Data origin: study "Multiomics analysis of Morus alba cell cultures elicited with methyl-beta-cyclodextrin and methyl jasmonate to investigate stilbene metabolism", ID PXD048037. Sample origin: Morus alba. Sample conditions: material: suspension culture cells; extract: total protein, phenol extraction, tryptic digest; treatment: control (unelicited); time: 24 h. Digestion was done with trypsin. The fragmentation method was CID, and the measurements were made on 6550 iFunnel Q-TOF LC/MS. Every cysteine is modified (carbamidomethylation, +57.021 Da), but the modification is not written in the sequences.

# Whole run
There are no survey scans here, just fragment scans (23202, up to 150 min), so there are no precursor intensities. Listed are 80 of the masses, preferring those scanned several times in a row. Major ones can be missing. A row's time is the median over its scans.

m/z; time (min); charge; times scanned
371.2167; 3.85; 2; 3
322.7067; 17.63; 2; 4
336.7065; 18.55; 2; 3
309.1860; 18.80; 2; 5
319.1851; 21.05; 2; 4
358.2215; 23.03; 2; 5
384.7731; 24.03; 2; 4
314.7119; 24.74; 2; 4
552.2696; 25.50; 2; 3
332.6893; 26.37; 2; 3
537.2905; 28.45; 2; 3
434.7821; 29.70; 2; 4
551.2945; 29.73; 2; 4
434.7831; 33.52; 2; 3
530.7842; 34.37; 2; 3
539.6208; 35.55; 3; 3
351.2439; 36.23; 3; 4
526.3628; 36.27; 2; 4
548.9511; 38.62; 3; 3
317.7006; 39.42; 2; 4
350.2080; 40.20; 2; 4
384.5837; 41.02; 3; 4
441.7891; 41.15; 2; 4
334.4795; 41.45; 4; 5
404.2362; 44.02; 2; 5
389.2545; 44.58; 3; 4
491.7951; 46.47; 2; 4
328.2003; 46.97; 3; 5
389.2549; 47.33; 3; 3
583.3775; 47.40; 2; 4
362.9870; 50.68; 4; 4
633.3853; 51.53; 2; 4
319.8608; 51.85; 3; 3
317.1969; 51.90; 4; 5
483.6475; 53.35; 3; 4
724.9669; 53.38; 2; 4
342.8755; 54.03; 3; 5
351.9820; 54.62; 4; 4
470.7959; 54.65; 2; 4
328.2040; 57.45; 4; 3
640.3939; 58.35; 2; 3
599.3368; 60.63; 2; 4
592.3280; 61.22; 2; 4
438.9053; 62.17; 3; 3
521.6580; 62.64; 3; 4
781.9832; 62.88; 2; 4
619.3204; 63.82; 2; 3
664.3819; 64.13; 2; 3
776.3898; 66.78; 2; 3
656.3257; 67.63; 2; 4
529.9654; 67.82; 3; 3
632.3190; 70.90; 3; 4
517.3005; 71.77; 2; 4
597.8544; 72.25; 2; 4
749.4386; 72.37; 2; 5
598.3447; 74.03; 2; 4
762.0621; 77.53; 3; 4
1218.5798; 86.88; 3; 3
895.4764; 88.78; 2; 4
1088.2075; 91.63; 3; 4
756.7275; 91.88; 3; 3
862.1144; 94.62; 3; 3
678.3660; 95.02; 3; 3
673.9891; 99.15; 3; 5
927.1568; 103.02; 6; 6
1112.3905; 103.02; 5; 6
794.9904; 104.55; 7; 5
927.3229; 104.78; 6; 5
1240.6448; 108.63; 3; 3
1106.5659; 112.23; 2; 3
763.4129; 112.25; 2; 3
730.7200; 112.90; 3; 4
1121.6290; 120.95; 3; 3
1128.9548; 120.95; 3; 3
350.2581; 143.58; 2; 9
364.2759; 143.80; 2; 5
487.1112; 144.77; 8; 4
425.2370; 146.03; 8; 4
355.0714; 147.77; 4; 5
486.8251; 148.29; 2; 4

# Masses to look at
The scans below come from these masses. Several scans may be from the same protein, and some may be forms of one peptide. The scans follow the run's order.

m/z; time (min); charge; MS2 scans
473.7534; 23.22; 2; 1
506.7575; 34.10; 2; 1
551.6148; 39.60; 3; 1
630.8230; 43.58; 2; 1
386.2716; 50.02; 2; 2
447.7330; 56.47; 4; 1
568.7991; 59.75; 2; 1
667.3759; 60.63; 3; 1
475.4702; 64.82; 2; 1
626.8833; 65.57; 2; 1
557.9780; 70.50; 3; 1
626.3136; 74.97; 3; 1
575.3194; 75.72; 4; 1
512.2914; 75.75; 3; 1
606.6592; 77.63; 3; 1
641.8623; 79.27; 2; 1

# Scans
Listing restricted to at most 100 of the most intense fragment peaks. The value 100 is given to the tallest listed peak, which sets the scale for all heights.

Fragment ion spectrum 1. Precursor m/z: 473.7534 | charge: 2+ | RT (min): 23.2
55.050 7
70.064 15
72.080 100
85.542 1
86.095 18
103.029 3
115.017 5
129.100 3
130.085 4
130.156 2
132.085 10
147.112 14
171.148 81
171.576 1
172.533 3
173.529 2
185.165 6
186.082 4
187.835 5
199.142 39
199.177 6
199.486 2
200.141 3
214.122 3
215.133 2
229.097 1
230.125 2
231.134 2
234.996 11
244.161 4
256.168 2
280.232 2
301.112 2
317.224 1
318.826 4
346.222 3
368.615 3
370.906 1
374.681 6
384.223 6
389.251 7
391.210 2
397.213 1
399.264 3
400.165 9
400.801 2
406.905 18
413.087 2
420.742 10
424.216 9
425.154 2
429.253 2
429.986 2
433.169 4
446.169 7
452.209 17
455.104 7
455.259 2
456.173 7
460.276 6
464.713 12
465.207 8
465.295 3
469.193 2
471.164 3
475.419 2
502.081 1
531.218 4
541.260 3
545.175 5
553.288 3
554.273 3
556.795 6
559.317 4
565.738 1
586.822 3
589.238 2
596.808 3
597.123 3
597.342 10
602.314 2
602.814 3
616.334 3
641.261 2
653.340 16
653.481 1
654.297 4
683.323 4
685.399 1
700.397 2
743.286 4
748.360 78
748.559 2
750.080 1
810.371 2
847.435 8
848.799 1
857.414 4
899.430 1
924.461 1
Peptide call: VVGQDMAVK [80%]; else other [20%]
Peak labels:
- V immonium, 72.080
- a2, 171.148
- y7, 748.360
- b2, 199.142
- y1, 147.112
- y8++, 424.216
- y8, 847.435
- internal QDMA, 446.169
- y7++, 374.681
- b4, 384.223
- y1-NH3, 130.085
- b7-H2O, 683.323
- y1-H2O, 129.100
- internal GQD, 301.112
- b3, 256.168
- y3, 317.224

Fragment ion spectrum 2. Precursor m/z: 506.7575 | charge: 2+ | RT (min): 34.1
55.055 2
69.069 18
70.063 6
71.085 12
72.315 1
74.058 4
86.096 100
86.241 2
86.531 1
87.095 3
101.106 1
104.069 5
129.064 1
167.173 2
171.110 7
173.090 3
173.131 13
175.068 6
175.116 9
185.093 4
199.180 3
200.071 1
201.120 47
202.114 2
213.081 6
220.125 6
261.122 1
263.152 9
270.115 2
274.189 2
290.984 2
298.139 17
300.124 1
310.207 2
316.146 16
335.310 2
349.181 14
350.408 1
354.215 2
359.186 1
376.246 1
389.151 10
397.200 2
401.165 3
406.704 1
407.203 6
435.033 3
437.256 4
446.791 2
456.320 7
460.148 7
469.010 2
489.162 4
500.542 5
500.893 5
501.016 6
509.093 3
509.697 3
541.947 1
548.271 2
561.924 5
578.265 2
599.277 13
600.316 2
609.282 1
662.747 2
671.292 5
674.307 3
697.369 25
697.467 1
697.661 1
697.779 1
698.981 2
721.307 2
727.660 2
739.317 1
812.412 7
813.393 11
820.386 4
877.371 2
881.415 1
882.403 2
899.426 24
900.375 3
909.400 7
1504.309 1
Peptide call: ISDPYYVR [99%]
Peak labels:
- L/I immonium, 86.096
- b2, 201.120
- y5, 697.369
- y7, 899.426
- b3-H2O, 298.139
- b3, 316.146
- y5++, 349.181
- a2, 173.131
- y1, 175.116
- P immonium, 70.063
- y3, 437.256
- b7-H2O, 820.386
- b6-H2O, 721.307
- y2, 274.189
- y7-NH3, 882.403
- y4, 600.316
- b6, 739.317
- internal PY, 261.122
- y6++, 406.704
- y7-H2O, 881.415

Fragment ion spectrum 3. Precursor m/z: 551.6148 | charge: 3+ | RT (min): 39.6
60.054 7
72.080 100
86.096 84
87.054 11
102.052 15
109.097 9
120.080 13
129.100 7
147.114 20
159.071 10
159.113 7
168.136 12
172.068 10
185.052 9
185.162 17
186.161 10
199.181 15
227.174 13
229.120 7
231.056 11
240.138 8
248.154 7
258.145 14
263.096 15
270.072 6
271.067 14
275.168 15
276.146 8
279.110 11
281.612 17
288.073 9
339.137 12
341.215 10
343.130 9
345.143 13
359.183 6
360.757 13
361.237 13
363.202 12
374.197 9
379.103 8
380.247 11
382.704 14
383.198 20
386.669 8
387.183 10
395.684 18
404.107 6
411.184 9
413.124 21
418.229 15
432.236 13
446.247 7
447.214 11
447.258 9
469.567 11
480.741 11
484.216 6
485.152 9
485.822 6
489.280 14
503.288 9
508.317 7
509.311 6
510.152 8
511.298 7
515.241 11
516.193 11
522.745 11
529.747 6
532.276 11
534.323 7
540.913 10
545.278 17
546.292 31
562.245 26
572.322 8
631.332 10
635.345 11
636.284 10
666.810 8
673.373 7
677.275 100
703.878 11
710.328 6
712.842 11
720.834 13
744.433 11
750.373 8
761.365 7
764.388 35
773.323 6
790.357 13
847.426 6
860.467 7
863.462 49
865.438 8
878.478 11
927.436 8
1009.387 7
Peptide call: LVGHVEEVIDDGDQK [90%]
Peak labels:
- V immonium, 72.080
- y6, 677.275
- L/I immonium, 86.096
- b8, 863.462
- b7, 764.388
- b10++, 546.292
- y5, 562.245
- y1, 147.114
- y7++, 395.684
- a2, 185.162
- y2, 275.168
- y2-NH3, 258.145
- b7++, 382.704
- y7, 790.357
- y13++, 720.834
- b8++, 432.236
- y6++, 339.137
- b6, 635.345
- y4, 447.214
- internal VE, 229.120
- y14-H2O++, 761.365
- y7-NH3, 773.323

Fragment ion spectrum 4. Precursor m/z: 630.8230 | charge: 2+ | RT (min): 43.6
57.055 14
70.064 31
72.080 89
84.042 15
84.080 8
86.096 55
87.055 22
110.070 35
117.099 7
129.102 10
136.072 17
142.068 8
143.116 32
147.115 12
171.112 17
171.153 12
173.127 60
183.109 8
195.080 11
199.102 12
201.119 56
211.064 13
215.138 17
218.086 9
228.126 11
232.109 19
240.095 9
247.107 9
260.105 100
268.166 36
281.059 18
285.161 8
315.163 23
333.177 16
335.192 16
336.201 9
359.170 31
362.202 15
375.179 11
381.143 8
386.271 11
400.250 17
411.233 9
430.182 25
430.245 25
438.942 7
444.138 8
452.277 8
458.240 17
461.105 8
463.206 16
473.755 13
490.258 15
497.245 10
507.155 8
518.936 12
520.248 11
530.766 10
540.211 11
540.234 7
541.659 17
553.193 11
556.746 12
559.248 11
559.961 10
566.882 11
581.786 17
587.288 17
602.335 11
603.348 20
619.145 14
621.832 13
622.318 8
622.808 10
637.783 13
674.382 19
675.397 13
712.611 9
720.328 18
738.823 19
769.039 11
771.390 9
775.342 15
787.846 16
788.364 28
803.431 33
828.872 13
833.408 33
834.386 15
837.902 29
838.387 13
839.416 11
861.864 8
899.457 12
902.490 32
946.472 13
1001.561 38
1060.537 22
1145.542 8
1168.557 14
Peptide call: no reliable match

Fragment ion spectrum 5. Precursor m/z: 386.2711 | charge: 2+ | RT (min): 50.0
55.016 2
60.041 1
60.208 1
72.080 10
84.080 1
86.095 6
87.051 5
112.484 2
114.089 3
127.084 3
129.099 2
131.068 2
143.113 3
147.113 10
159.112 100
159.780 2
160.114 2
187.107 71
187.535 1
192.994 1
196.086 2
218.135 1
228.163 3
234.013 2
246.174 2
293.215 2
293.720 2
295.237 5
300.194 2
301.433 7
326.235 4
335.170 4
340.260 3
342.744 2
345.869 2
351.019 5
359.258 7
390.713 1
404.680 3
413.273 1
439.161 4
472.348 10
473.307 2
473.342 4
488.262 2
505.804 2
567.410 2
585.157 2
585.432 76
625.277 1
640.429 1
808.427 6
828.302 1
Peptide call: SVIILVK [70%]; else other [30%]
Peak labels:
- a2, 159.112
- y5, 585.432
- b2, 187.107
- y1, 147.113
- V immonium, 72.080
- y4, 472.348
- y3, 359.258
- L/I immonium, 86.095
- y4-NH3++, 228.163
- internal IIL, 340.260
- y5++, 293.215
- a2 13C, 160.114
- b3, 300.194
- b4, 413.273
- K-NH3 immonium, 84.080

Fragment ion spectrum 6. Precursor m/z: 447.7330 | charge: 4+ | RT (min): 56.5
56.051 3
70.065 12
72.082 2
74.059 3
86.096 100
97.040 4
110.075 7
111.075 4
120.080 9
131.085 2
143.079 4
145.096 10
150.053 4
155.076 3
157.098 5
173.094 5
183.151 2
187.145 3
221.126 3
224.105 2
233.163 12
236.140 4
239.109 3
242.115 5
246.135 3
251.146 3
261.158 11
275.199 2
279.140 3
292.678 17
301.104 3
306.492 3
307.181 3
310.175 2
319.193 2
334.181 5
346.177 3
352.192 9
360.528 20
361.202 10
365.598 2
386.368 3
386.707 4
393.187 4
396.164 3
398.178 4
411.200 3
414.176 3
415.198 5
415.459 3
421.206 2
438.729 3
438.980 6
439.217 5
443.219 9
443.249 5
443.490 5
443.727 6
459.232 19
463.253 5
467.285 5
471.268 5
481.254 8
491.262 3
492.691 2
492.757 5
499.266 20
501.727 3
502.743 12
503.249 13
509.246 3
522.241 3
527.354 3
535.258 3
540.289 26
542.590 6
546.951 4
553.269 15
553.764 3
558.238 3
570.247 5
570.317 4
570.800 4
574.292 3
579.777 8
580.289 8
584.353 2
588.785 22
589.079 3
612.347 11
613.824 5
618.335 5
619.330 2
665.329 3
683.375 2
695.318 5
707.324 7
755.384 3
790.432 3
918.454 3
Peptide call: IHTFIATSPIHMEYK [99%]
Peak labels:
- L/I immonium, 86.096
- y10++, 588.785
- b4, 499.266
- y7++, 459.232
- y9++, 553.269
- y8++ 13C, 503.249
- internal FI-CO, 233.163
- y8++, 502.743
- P immonium, 70.065
- b5, 612.347
- internal FI, 261.158
- b3, 352.192
- F immonium, 120.080
- b4-H2O, 481.254
- y10-H2O++, 579.777
- y5, 707.324
- y3, 439.217
- a4, 471.268
- b3-H2O, 334.181
- y7+++, 306.492
- y1++, 74.059
- b2, 251.146
- y2, 310.175
- b6, 683.375
- a5, 584.353
- y3-H2O, 421.206

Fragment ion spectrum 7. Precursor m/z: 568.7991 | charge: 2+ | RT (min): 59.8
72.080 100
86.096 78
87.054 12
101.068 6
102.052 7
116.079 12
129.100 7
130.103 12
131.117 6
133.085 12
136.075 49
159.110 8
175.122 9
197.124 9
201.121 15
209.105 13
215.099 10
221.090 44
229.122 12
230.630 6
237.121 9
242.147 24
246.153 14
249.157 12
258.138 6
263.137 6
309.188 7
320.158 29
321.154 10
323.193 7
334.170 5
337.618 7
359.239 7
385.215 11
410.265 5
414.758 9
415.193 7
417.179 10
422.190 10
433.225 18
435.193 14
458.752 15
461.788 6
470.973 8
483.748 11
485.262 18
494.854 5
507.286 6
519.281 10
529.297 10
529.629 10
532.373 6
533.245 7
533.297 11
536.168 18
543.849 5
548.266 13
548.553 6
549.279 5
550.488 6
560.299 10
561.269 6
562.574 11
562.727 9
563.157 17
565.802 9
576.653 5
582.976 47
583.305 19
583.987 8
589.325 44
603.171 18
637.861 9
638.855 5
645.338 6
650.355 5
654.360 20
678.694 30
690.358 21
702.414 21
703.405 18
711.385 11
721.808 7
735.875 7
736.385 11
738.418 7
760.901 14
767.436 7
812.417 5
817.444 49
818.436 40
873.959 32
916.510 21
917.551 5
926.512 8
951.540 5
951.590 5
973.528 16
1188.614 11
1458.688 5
Peptide call: YGVDLTELAR [99%]
Peak labels:
- V immonium, 72.080
- L/I immonium, 86.096
- y7, 817.444
- Y immonium, 136.075
- y5, 589.325
- b2, 221.090
- b3, 320.158
- y6, 702.414
- y8, 916.510
- y9, 973.528
- y8++, 458.752
- b4, 435.193
- y2, 246.153
- b5, 548.266
- b4-H2O, 417.179
- y1, 175.122
- y3, 359.239

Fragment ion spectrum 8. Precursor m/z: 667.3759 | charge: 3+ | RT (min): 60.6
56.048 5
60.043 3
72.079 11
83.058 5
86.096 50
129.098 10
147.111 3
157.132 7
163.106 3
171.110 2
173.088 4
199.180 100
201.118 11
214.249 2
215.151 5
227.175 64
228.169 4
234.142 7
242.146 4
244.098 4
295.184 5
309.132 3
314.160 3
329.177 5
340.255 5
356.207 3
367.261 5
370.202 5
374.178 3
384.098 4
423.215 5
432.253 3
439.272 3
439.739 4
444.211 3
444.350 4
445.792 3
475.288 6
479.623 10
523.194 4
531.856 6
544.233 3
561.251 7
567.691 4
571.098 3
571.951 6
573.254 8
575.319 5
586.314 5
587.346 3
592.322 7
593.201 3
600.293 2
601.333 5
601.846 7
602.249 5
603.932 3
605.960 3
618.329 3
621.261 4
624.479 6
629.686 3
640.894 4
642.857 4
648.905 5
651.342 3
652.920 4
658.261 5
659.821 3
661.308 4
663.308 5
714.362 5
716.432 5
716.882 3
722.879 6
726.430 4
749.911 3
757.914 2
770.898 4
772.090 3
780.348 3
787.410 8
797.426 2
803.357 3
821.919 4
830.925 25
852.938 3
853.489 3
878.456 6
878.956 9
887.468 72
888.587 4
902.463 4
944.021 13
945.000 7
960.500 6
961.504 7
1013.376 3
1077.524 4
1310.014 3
Peptide call: LILSEN(+0.98)KLKDEGAIQISK [85%]; else other [15%]
Peak labels:
- a2, 199.180
- y16++, 887.468
- b2, 227.175
- L/I immonium, 86.096
- y15++, 830.925
- y17++, 944.021
- y16-NH3++, 878.956
- y14++, 787.410
- y9 13C, 961.504
- y2, 234.142
- y11-H2O++, 592.322
- y9, 960.500
- y16-H2O++, 878.456
- y4, 475.288
- b3, 340.255
- y7, 716.432
- internal GAIQ, 370.202
- y11++, 601.333
- internal QIS, 329.177
- internal IQ, 242.146
- y15-H2O++, 821.919
- b11++, 642.857
- S immonium, 60.043
- y1, 147.111

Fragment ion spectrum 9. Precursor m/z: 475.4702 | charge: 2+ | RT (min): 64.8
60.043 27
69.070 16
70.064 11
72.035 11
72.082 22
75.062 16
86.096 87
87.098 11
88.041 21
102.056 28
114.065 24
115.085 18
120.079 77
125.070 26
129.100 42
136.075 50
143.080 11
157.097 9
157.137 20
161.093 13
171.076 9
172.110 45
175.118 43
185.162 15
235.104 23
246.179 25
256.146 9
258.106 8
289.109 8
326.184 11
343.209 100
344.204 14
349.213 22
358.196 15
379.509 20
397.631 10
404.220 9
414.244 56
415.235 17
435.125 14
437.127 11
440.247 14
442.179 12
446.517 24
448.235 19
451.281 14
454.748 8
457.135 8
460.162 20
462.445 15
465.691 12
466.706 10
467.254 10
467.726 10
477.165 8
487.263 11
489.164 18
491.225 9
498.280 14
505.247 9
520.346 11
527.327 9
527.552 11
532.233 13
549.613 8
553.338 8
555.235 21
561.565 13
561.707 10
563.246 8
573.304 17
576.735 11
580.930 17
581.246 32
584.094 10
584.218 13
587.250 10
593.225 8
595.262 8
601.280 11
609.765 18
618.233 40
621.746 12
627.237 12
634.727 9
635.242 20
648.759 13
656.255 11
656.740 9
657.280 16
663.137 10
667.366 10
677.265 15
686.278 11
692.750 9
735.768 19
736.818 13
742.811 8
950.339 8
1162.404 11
Peptide call: not identified

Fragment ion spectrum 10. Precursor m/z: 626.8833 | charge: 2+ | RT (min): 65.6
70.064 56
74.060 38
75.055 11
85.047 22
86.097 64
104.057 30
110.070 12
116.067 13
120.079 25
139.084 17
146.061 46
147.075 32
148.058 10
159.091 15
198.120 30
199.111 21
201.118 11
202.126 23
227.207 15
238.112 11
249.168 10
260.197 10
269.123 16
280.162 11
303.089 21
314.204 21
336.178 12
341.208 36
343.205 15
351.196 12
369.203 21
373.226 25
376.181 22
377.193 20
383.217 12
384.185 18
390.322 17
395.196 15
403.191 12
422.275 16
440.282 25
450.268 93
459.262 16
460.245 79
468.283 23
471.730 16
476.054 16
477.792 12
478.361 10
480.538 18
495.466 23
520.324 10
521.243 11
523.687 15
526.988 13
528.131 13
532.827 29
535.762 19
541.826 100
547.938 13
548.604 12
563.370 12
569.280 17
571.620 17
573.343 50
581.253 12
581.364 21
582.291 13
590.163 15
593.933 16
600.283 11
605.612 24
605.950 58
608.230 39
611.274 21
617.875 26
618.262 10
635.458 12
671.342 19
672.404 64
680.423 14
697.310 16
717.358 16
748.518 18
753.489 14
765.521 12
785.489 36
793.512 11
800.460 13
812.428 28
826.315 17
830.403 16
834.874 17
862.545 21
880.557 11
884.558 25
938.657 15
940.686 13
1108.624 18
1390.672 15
Peptide call: LGPTVLVLSPTR [99%]
Peak labels:
- y10++, 541.826
- b5-H2O, 450.268
- y4, 460.245
- L/I immonium, 86.097
- y6, 672.404
- P immonium, 70.064
- y5, 573.343
- T immonium, 74.060
- y7, 785.489
- y10-H2O++, 532.827
- prec-H2O++, 617.875
- y3, 373.226
- y8, 884.558
- b5, 468.283
- b6, 581.364
- b9-H2O, 862.545
- b7, 680.423
- a8, 765.521
- b4-H2O, 351.196
- b9, 880.557
- b8, 793.512

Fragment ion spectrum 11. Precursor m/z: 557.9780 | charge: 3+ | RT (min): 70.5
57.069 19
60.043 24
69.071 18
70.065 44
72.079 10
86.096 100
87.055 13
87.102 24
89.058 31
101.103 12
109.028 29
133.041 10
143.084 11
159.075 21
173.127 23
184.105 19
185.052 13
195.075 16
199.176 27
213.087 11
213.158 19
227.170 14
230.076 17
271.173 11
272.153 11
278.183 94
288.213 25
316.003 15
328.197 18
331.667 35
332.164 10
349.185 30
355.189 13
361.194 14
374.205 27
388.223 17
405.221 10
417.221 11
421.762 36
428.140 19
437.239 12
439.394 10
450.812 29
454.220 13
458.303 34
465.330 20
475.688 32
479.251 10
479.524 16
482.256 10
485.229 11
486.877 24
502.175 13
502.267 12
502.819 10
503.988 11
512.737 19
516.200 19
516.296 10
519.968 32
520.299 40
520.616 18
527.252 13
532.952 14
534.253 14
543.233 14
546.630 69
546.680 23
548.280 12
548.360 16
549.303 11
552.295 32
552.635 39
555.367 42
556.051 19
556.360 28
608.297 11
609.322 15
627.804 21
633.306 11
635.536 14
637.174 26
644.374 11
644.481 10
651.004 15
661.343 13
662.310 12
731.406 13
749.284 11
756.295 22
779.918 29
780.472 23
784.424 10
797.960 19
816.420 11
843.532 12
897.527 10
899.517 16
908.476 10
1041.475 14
Peptide call: NPELAHILNDPGILR [90%]
Peak labels:
- L/I immonium, 86.096
- y5++, 278.183
- P immonium, 70.065
- y5, 555.367
- b6++, 331.667
- y4, 458.303
- prec-NH3+++, 552.295
- b12-NH3++, 627.804
- a2, 184.105
- b2-NH3, 195.075
- a1, 87.055
- internal PELAH, 548.280
- y2-NH3, 271.173
- y7, 784.424
- y8, 897.527

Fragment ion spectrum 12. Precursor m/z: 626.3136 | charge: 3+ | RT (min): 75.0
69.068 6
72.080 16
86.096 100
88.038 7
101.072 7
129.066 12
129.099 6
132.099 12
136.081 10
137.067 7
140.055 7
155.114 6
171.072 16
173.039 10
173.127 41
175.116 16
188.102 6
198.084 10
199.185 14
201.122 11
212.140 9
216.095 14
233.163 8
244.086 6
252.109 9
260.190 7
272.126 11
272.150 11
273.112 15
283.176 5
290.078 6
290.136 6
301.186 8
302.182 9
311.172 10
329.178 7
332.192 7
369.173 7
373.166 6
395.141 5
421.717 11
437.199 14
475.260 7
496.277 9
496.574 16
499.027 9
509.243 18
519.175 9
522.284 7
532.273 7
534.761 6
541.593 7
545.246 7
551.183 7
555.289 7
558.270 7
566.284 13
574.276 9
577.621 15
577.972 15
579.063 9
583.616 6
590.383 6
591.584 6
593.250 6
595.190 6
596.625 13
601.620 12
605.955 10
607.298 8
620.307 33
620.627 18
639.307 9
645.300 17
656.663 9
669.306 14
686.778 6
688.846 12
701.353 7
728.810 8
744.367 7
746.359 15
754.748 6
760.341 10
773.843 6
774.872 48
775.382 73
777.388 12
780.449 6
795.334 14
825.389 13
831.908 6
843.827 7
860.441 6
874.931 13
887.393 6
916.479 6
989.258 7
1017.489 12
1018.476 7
Peptide call: GASIGDVFIASDVAFHDR [99%]
Peak labels:
- L/I immonium, 86.096
- y14++, 774.872
- prec-H2O+++, 620.307
- y9++, 509.243
- prec-NH3+++, 620.627
- y5, 645.300
- V immonium, 72.080
- y1, 175.116
- y13++, 746.359
- b3, 216.095
- y16++, 874.931
- b2, 129.066
- y9, 1017.489
- y12++, 688.846
- b3-H2O, 198.084
- b4-H2O, 311.172
- y4, 574.276
- y11++, 639.307
- a4, 301.186
- y17+++, 607.298
- b4, 329.178
- internal FIA, 332.192
- y6, 744.367
- a2, 101.072
- D immonium, 88.038
- y16+++, 583.616
- a3, 188.102
- b9, 860.441
- internal SIGD, 373.166

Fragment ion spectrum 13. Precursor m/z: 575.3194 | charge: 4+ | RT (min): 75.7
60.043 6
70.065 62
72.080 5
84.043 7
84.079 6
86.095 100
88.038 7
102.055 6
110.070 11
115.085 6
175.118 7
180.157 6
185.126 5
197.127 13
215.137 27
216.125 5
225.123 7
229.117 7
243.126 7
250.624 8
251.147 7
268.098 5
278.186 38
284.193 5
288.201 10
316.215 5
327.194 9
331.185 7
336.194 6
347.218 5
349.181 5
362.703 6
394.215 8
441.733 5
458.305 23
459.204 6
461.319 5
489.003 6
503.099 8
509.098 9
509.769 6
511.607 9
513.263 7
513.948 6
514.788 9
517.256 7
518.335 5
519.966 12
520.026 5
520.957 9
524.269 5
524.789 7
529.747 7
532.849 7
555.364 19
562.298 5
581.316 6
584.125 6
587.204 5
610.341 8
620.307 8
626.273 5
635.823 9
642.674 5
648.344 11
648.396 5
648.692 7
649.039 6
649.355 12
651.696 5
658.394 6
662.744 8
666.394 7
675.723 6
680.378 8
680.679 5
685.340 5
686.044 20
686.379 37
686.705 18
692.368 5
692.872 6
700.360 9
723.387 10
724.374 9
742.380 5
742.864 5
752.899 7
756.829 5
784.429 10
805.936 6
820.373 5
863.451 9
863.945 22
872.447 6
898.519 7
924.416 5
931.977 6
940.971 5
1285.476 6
Compared with scan 11, this peptide measures about 626.34 Da heavier. The peaks in common include scan 11's y4, y5, y5++ and y7.
Peptide call: EIIDRNPELAHILNDPGILR [90%]
Peak labels:
- L/I immonium, 86.095
- P immonium, 70.065
- y5++, 278.186
- y18+++ 13C, 686.379
- a2, 215.137
- y4, 458.305
- b15-NH3++, 863.945
- y18+++, 686.044
- y5, 555.364
- y14+++, 519.966
- H immonium, 110.070
- y17+++, 648.344
- b6-H2O, 723.387
- y2, 288.201
- y7, 784.429
- b6-NH3, 724.374
- y18++++, 514.788
- b15-H2O++, 863.451
- b11-H2O++, 635.823
- internal HI, 251.147
- y12++, 666.394
- internal ID, 229.117
- D immonium, 88.038
- b2-H2O, 225.123
- E-H2O immonium, 84.043
- y1, 175.118
- b12-NH3++, 692.872
- b14-H2O++, 805.936
- b15++, 872.447
- a1, 102.055
- internal GIL, 284.193
- b12-H2O++, 692.368
- internal LA, 185.126
- b17-NH3++, 940.971

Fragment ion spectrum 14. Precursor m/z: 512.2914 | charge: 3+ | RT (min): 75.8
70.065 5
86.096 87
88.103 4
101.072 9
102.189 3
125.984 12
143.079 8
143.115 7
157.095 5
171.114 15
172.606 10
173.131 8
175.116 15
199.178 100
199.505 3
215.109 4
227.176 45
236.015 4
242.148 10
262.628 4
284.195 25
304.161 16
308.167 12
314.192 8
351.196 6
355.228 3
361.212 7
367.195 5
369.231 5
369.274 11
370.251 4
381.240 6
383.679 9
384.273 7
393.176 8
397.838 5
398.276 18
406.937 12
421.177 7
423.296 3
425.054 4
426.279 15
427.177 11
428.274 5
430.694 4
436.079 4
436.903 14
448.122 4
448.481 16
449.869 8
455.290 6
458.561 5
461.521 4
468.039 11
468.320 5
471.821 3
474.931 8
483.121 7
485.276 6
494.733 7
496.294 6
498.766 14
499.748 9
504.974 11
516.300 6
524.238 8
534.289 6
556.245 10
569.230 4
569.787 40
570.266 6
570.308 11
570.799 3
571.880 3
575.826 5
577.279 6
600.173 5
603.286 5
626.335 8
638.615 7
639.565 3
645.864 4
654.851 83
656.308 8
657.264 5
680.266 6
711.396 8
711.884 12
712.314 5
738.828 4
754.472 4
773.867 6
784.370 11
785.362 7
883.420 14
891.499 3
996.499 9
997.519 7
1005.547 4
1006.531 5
Peptide call: LLGLAALVEVHDER [99%]
Peak labels:
- a2, 199.178
- L/I immonium, 86.096
- y12++, 654.851
- b2, 227.176
- y10++, 569.787
- b3, 284.195
- y2, 304.161
- internal LG, 171.114
- y1, 175.116
- y7, 883.420
- y8++, 498.766
- y12+++, 436.903
- y6, 784.370
- y4, 556.245
- internal GLA, 242.148
- y6-H2O++, 383.679
- y8, 996.499
- y13++, 711.396
- y11++, 626.335
- b5, 468.320

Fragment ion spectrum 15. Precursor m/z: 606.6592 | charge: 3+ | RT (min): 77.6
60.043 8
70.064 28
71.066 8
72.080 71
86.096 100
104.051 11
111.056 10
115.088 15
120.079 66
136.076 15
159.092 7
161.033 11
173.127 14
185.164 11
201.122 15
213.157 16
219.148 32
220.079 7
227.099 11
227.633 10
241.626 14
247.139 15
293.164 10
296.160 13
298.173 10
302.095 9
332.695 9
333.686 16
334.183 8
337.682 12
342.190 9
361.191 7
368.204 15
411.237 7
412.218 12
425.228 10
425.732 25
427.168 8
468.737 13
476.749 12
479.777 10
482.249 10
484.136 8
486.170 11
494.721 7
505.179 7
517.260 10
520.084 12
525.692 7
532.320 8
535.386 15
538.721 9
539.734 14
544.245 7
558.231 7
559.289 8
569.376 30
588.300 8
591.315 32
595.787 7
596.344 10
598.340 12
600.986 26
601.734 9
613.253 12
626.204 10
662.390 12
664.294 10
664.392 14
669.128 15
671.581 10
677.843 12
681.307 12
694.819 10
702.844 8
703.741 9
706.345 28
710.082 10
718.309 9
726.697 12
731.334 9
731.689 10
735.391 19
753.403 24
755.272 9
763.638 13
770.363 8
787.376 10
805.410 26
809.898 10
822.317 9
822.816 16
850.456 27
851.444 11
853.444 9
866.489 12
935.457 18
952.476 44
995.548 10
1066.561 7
Peptide call: RNPNLASLFVDPEFAK [99%]
Peak labels:
- L/I immonium, 86.096
- V immonium, 72.080
- F immonium, 120.079
- y8, 952.476
- y5, 591.315
- y6, 706.345
- P immonium, 70.064
- y7, 805.410
- prec-NH3+++, 600.986
- b7, 753.403
- b7-H2O, 735.391
- y8-NH3, 935.457
- b6++, 333.686
- y2-NH3, 201.122
- b3, 368.204
- b4++, 241.626
- y5++, 296.160
- b8, 866.489
- y8++, 476.749
- b8-NH3++, 425.228
- b4, 482.249
- internal PNLASL, 596.344
- b5++, 298.173
- b9-H2O, 995.548
- S immonium, 60.043

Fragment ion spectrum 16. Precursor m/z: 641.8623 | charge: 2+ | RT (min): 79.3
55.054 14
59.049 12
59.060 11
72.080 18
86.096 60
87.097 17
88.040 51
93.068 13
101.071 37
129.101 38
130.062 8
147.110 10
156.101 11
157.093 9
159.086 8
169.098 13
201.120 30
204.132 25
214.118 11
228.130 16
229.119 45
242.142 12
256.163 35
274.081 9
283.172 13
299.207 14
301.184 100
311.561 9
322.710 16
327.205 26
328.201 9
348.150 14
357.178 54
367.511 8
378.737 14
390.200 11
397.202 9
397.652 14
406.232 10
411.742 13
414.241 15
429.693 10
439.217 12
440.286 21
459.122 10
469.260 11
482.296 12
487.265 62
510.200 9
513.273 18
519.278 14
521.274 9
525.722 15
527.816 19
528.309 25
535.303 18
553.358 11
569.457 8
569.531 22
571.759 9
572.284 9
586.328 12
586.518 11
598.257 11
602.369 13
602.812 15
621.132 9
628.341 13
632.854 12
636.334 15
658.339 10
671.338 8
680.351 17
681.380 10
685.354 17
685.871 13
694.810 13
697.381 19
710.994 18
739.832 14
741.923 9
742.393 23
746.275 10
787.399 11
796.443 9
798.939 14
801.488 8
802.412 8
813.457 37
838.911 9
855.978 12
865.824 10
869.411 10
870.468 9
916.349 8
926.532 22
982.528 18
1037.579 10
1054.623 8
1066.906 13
Peptide call: DLQINLVWPGK [99%]
Peak labels:
- y3, 301.184
- y4, 487.265
- L/I immonium, 86.096
- b3, 357.178
- a1, 88.040
- b2, 229.119
- y1-H2O, 129.101
- Q immonium, 101.071
- y7, 813.457
- a2, 201.120
- y2, 204.132
- y8, 926.532
- internal INLV, 440.286
- y9++, 527.816
- b6, 697.381
- b8, 982.528
- V immonium, 72.080
- b6-NH3, 680.351
- y9-NH3++, 519.278
- y3-H2O, 283.172
- y5, 586.328
- prec-H2O++, 632.854
- y1, 147.110
- y9-NH3, 1037.579
- b7, 796.443
- y9, 1054.623

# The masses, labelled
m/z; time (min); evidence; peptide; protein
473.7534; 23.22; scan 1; VVGQDMAVK (uncertain); Chaperone protein (W9QX74), if the peptide is right
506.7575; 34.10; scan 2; ISDPYYVR; 2-isopropylmalate synthase (W9R4M5)
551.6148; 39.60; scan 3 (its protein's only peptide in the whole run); LVGHVEEVIDDGDQK; DnaJ homolog subfamily C member 2 (W9RMT1) (rests on one peptide)
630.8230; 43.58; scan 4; unlabelled; -
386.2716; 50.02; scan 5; SVIILVK (uncertain); 6-phosphogluconate dehydrogenase, decarboxylating (W9S0V2), if the peptide is right
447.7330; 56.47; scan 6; IHTFIATSPIHMEYK; 2-isopropylmalate synthase (W9R4M5)
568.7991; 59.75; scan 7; YGVDLTELAR; Chaperone protein (W9QX74)
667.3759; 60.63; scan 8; LILSEN(+0.98)KLKDEGAIQISK; WPP domain-containing protein (W9RR90)
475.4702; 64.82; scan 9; unlabelled; -
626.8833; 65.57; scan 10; LGPTVLVLSPTR; Shaggy-related protein kinase epsilon (W9SBA1)
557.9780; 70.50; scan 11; NPELAHILNDPGILR; Ubiquilin-1 (W9S8S6)
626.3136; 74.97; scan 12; GASIGDVFIASDVAFHDR; 5'-methylthioadenosine/S-adenosylhomocysteine nucleosidase 2 (W9R224)
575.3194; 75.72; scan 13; EIIDRNPELAHILNDPGILR; Ubiquilin-1 (W9S8S6)
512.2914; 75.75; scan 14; LLGLAALVEVHDER; indole-3-glycerol-phosphate synthase (W9QFM4)
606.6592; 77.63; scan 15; RNPNLASLFVDPEFAK; 6-phosphogluconate dehydrogenase, decarboxylating (W9S0V2)
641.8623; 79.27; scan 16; DLQINLVWPGK; 5'-methylthioadenosine/S-adenosylhomocysteine nucleosidase 2 (W9R224)

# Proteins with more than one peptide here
- Scans 2 and 6: 2 peptides of 2-isopropylmalate synthase (L484_024708, W9R4M5, Morus notabilis). These scans cover residues 89-96 and 194-208 of its 637 residues.
- Scans 11 and 13: 2 peptides of Ubiquilin-1 (L484_006581, W9S8S6, Morus notabilis). These scans cover residues 211-230 of its 553 residues.
- Scans 12 and 16: 2 peptides of 5'-methylthioadenosine/S-adenosylhomocysteine nucleosidase 2 (L484_003229, W9R224, Morus notabilis). These scans cover residues 70-80 and 123-140 of its 266 residues.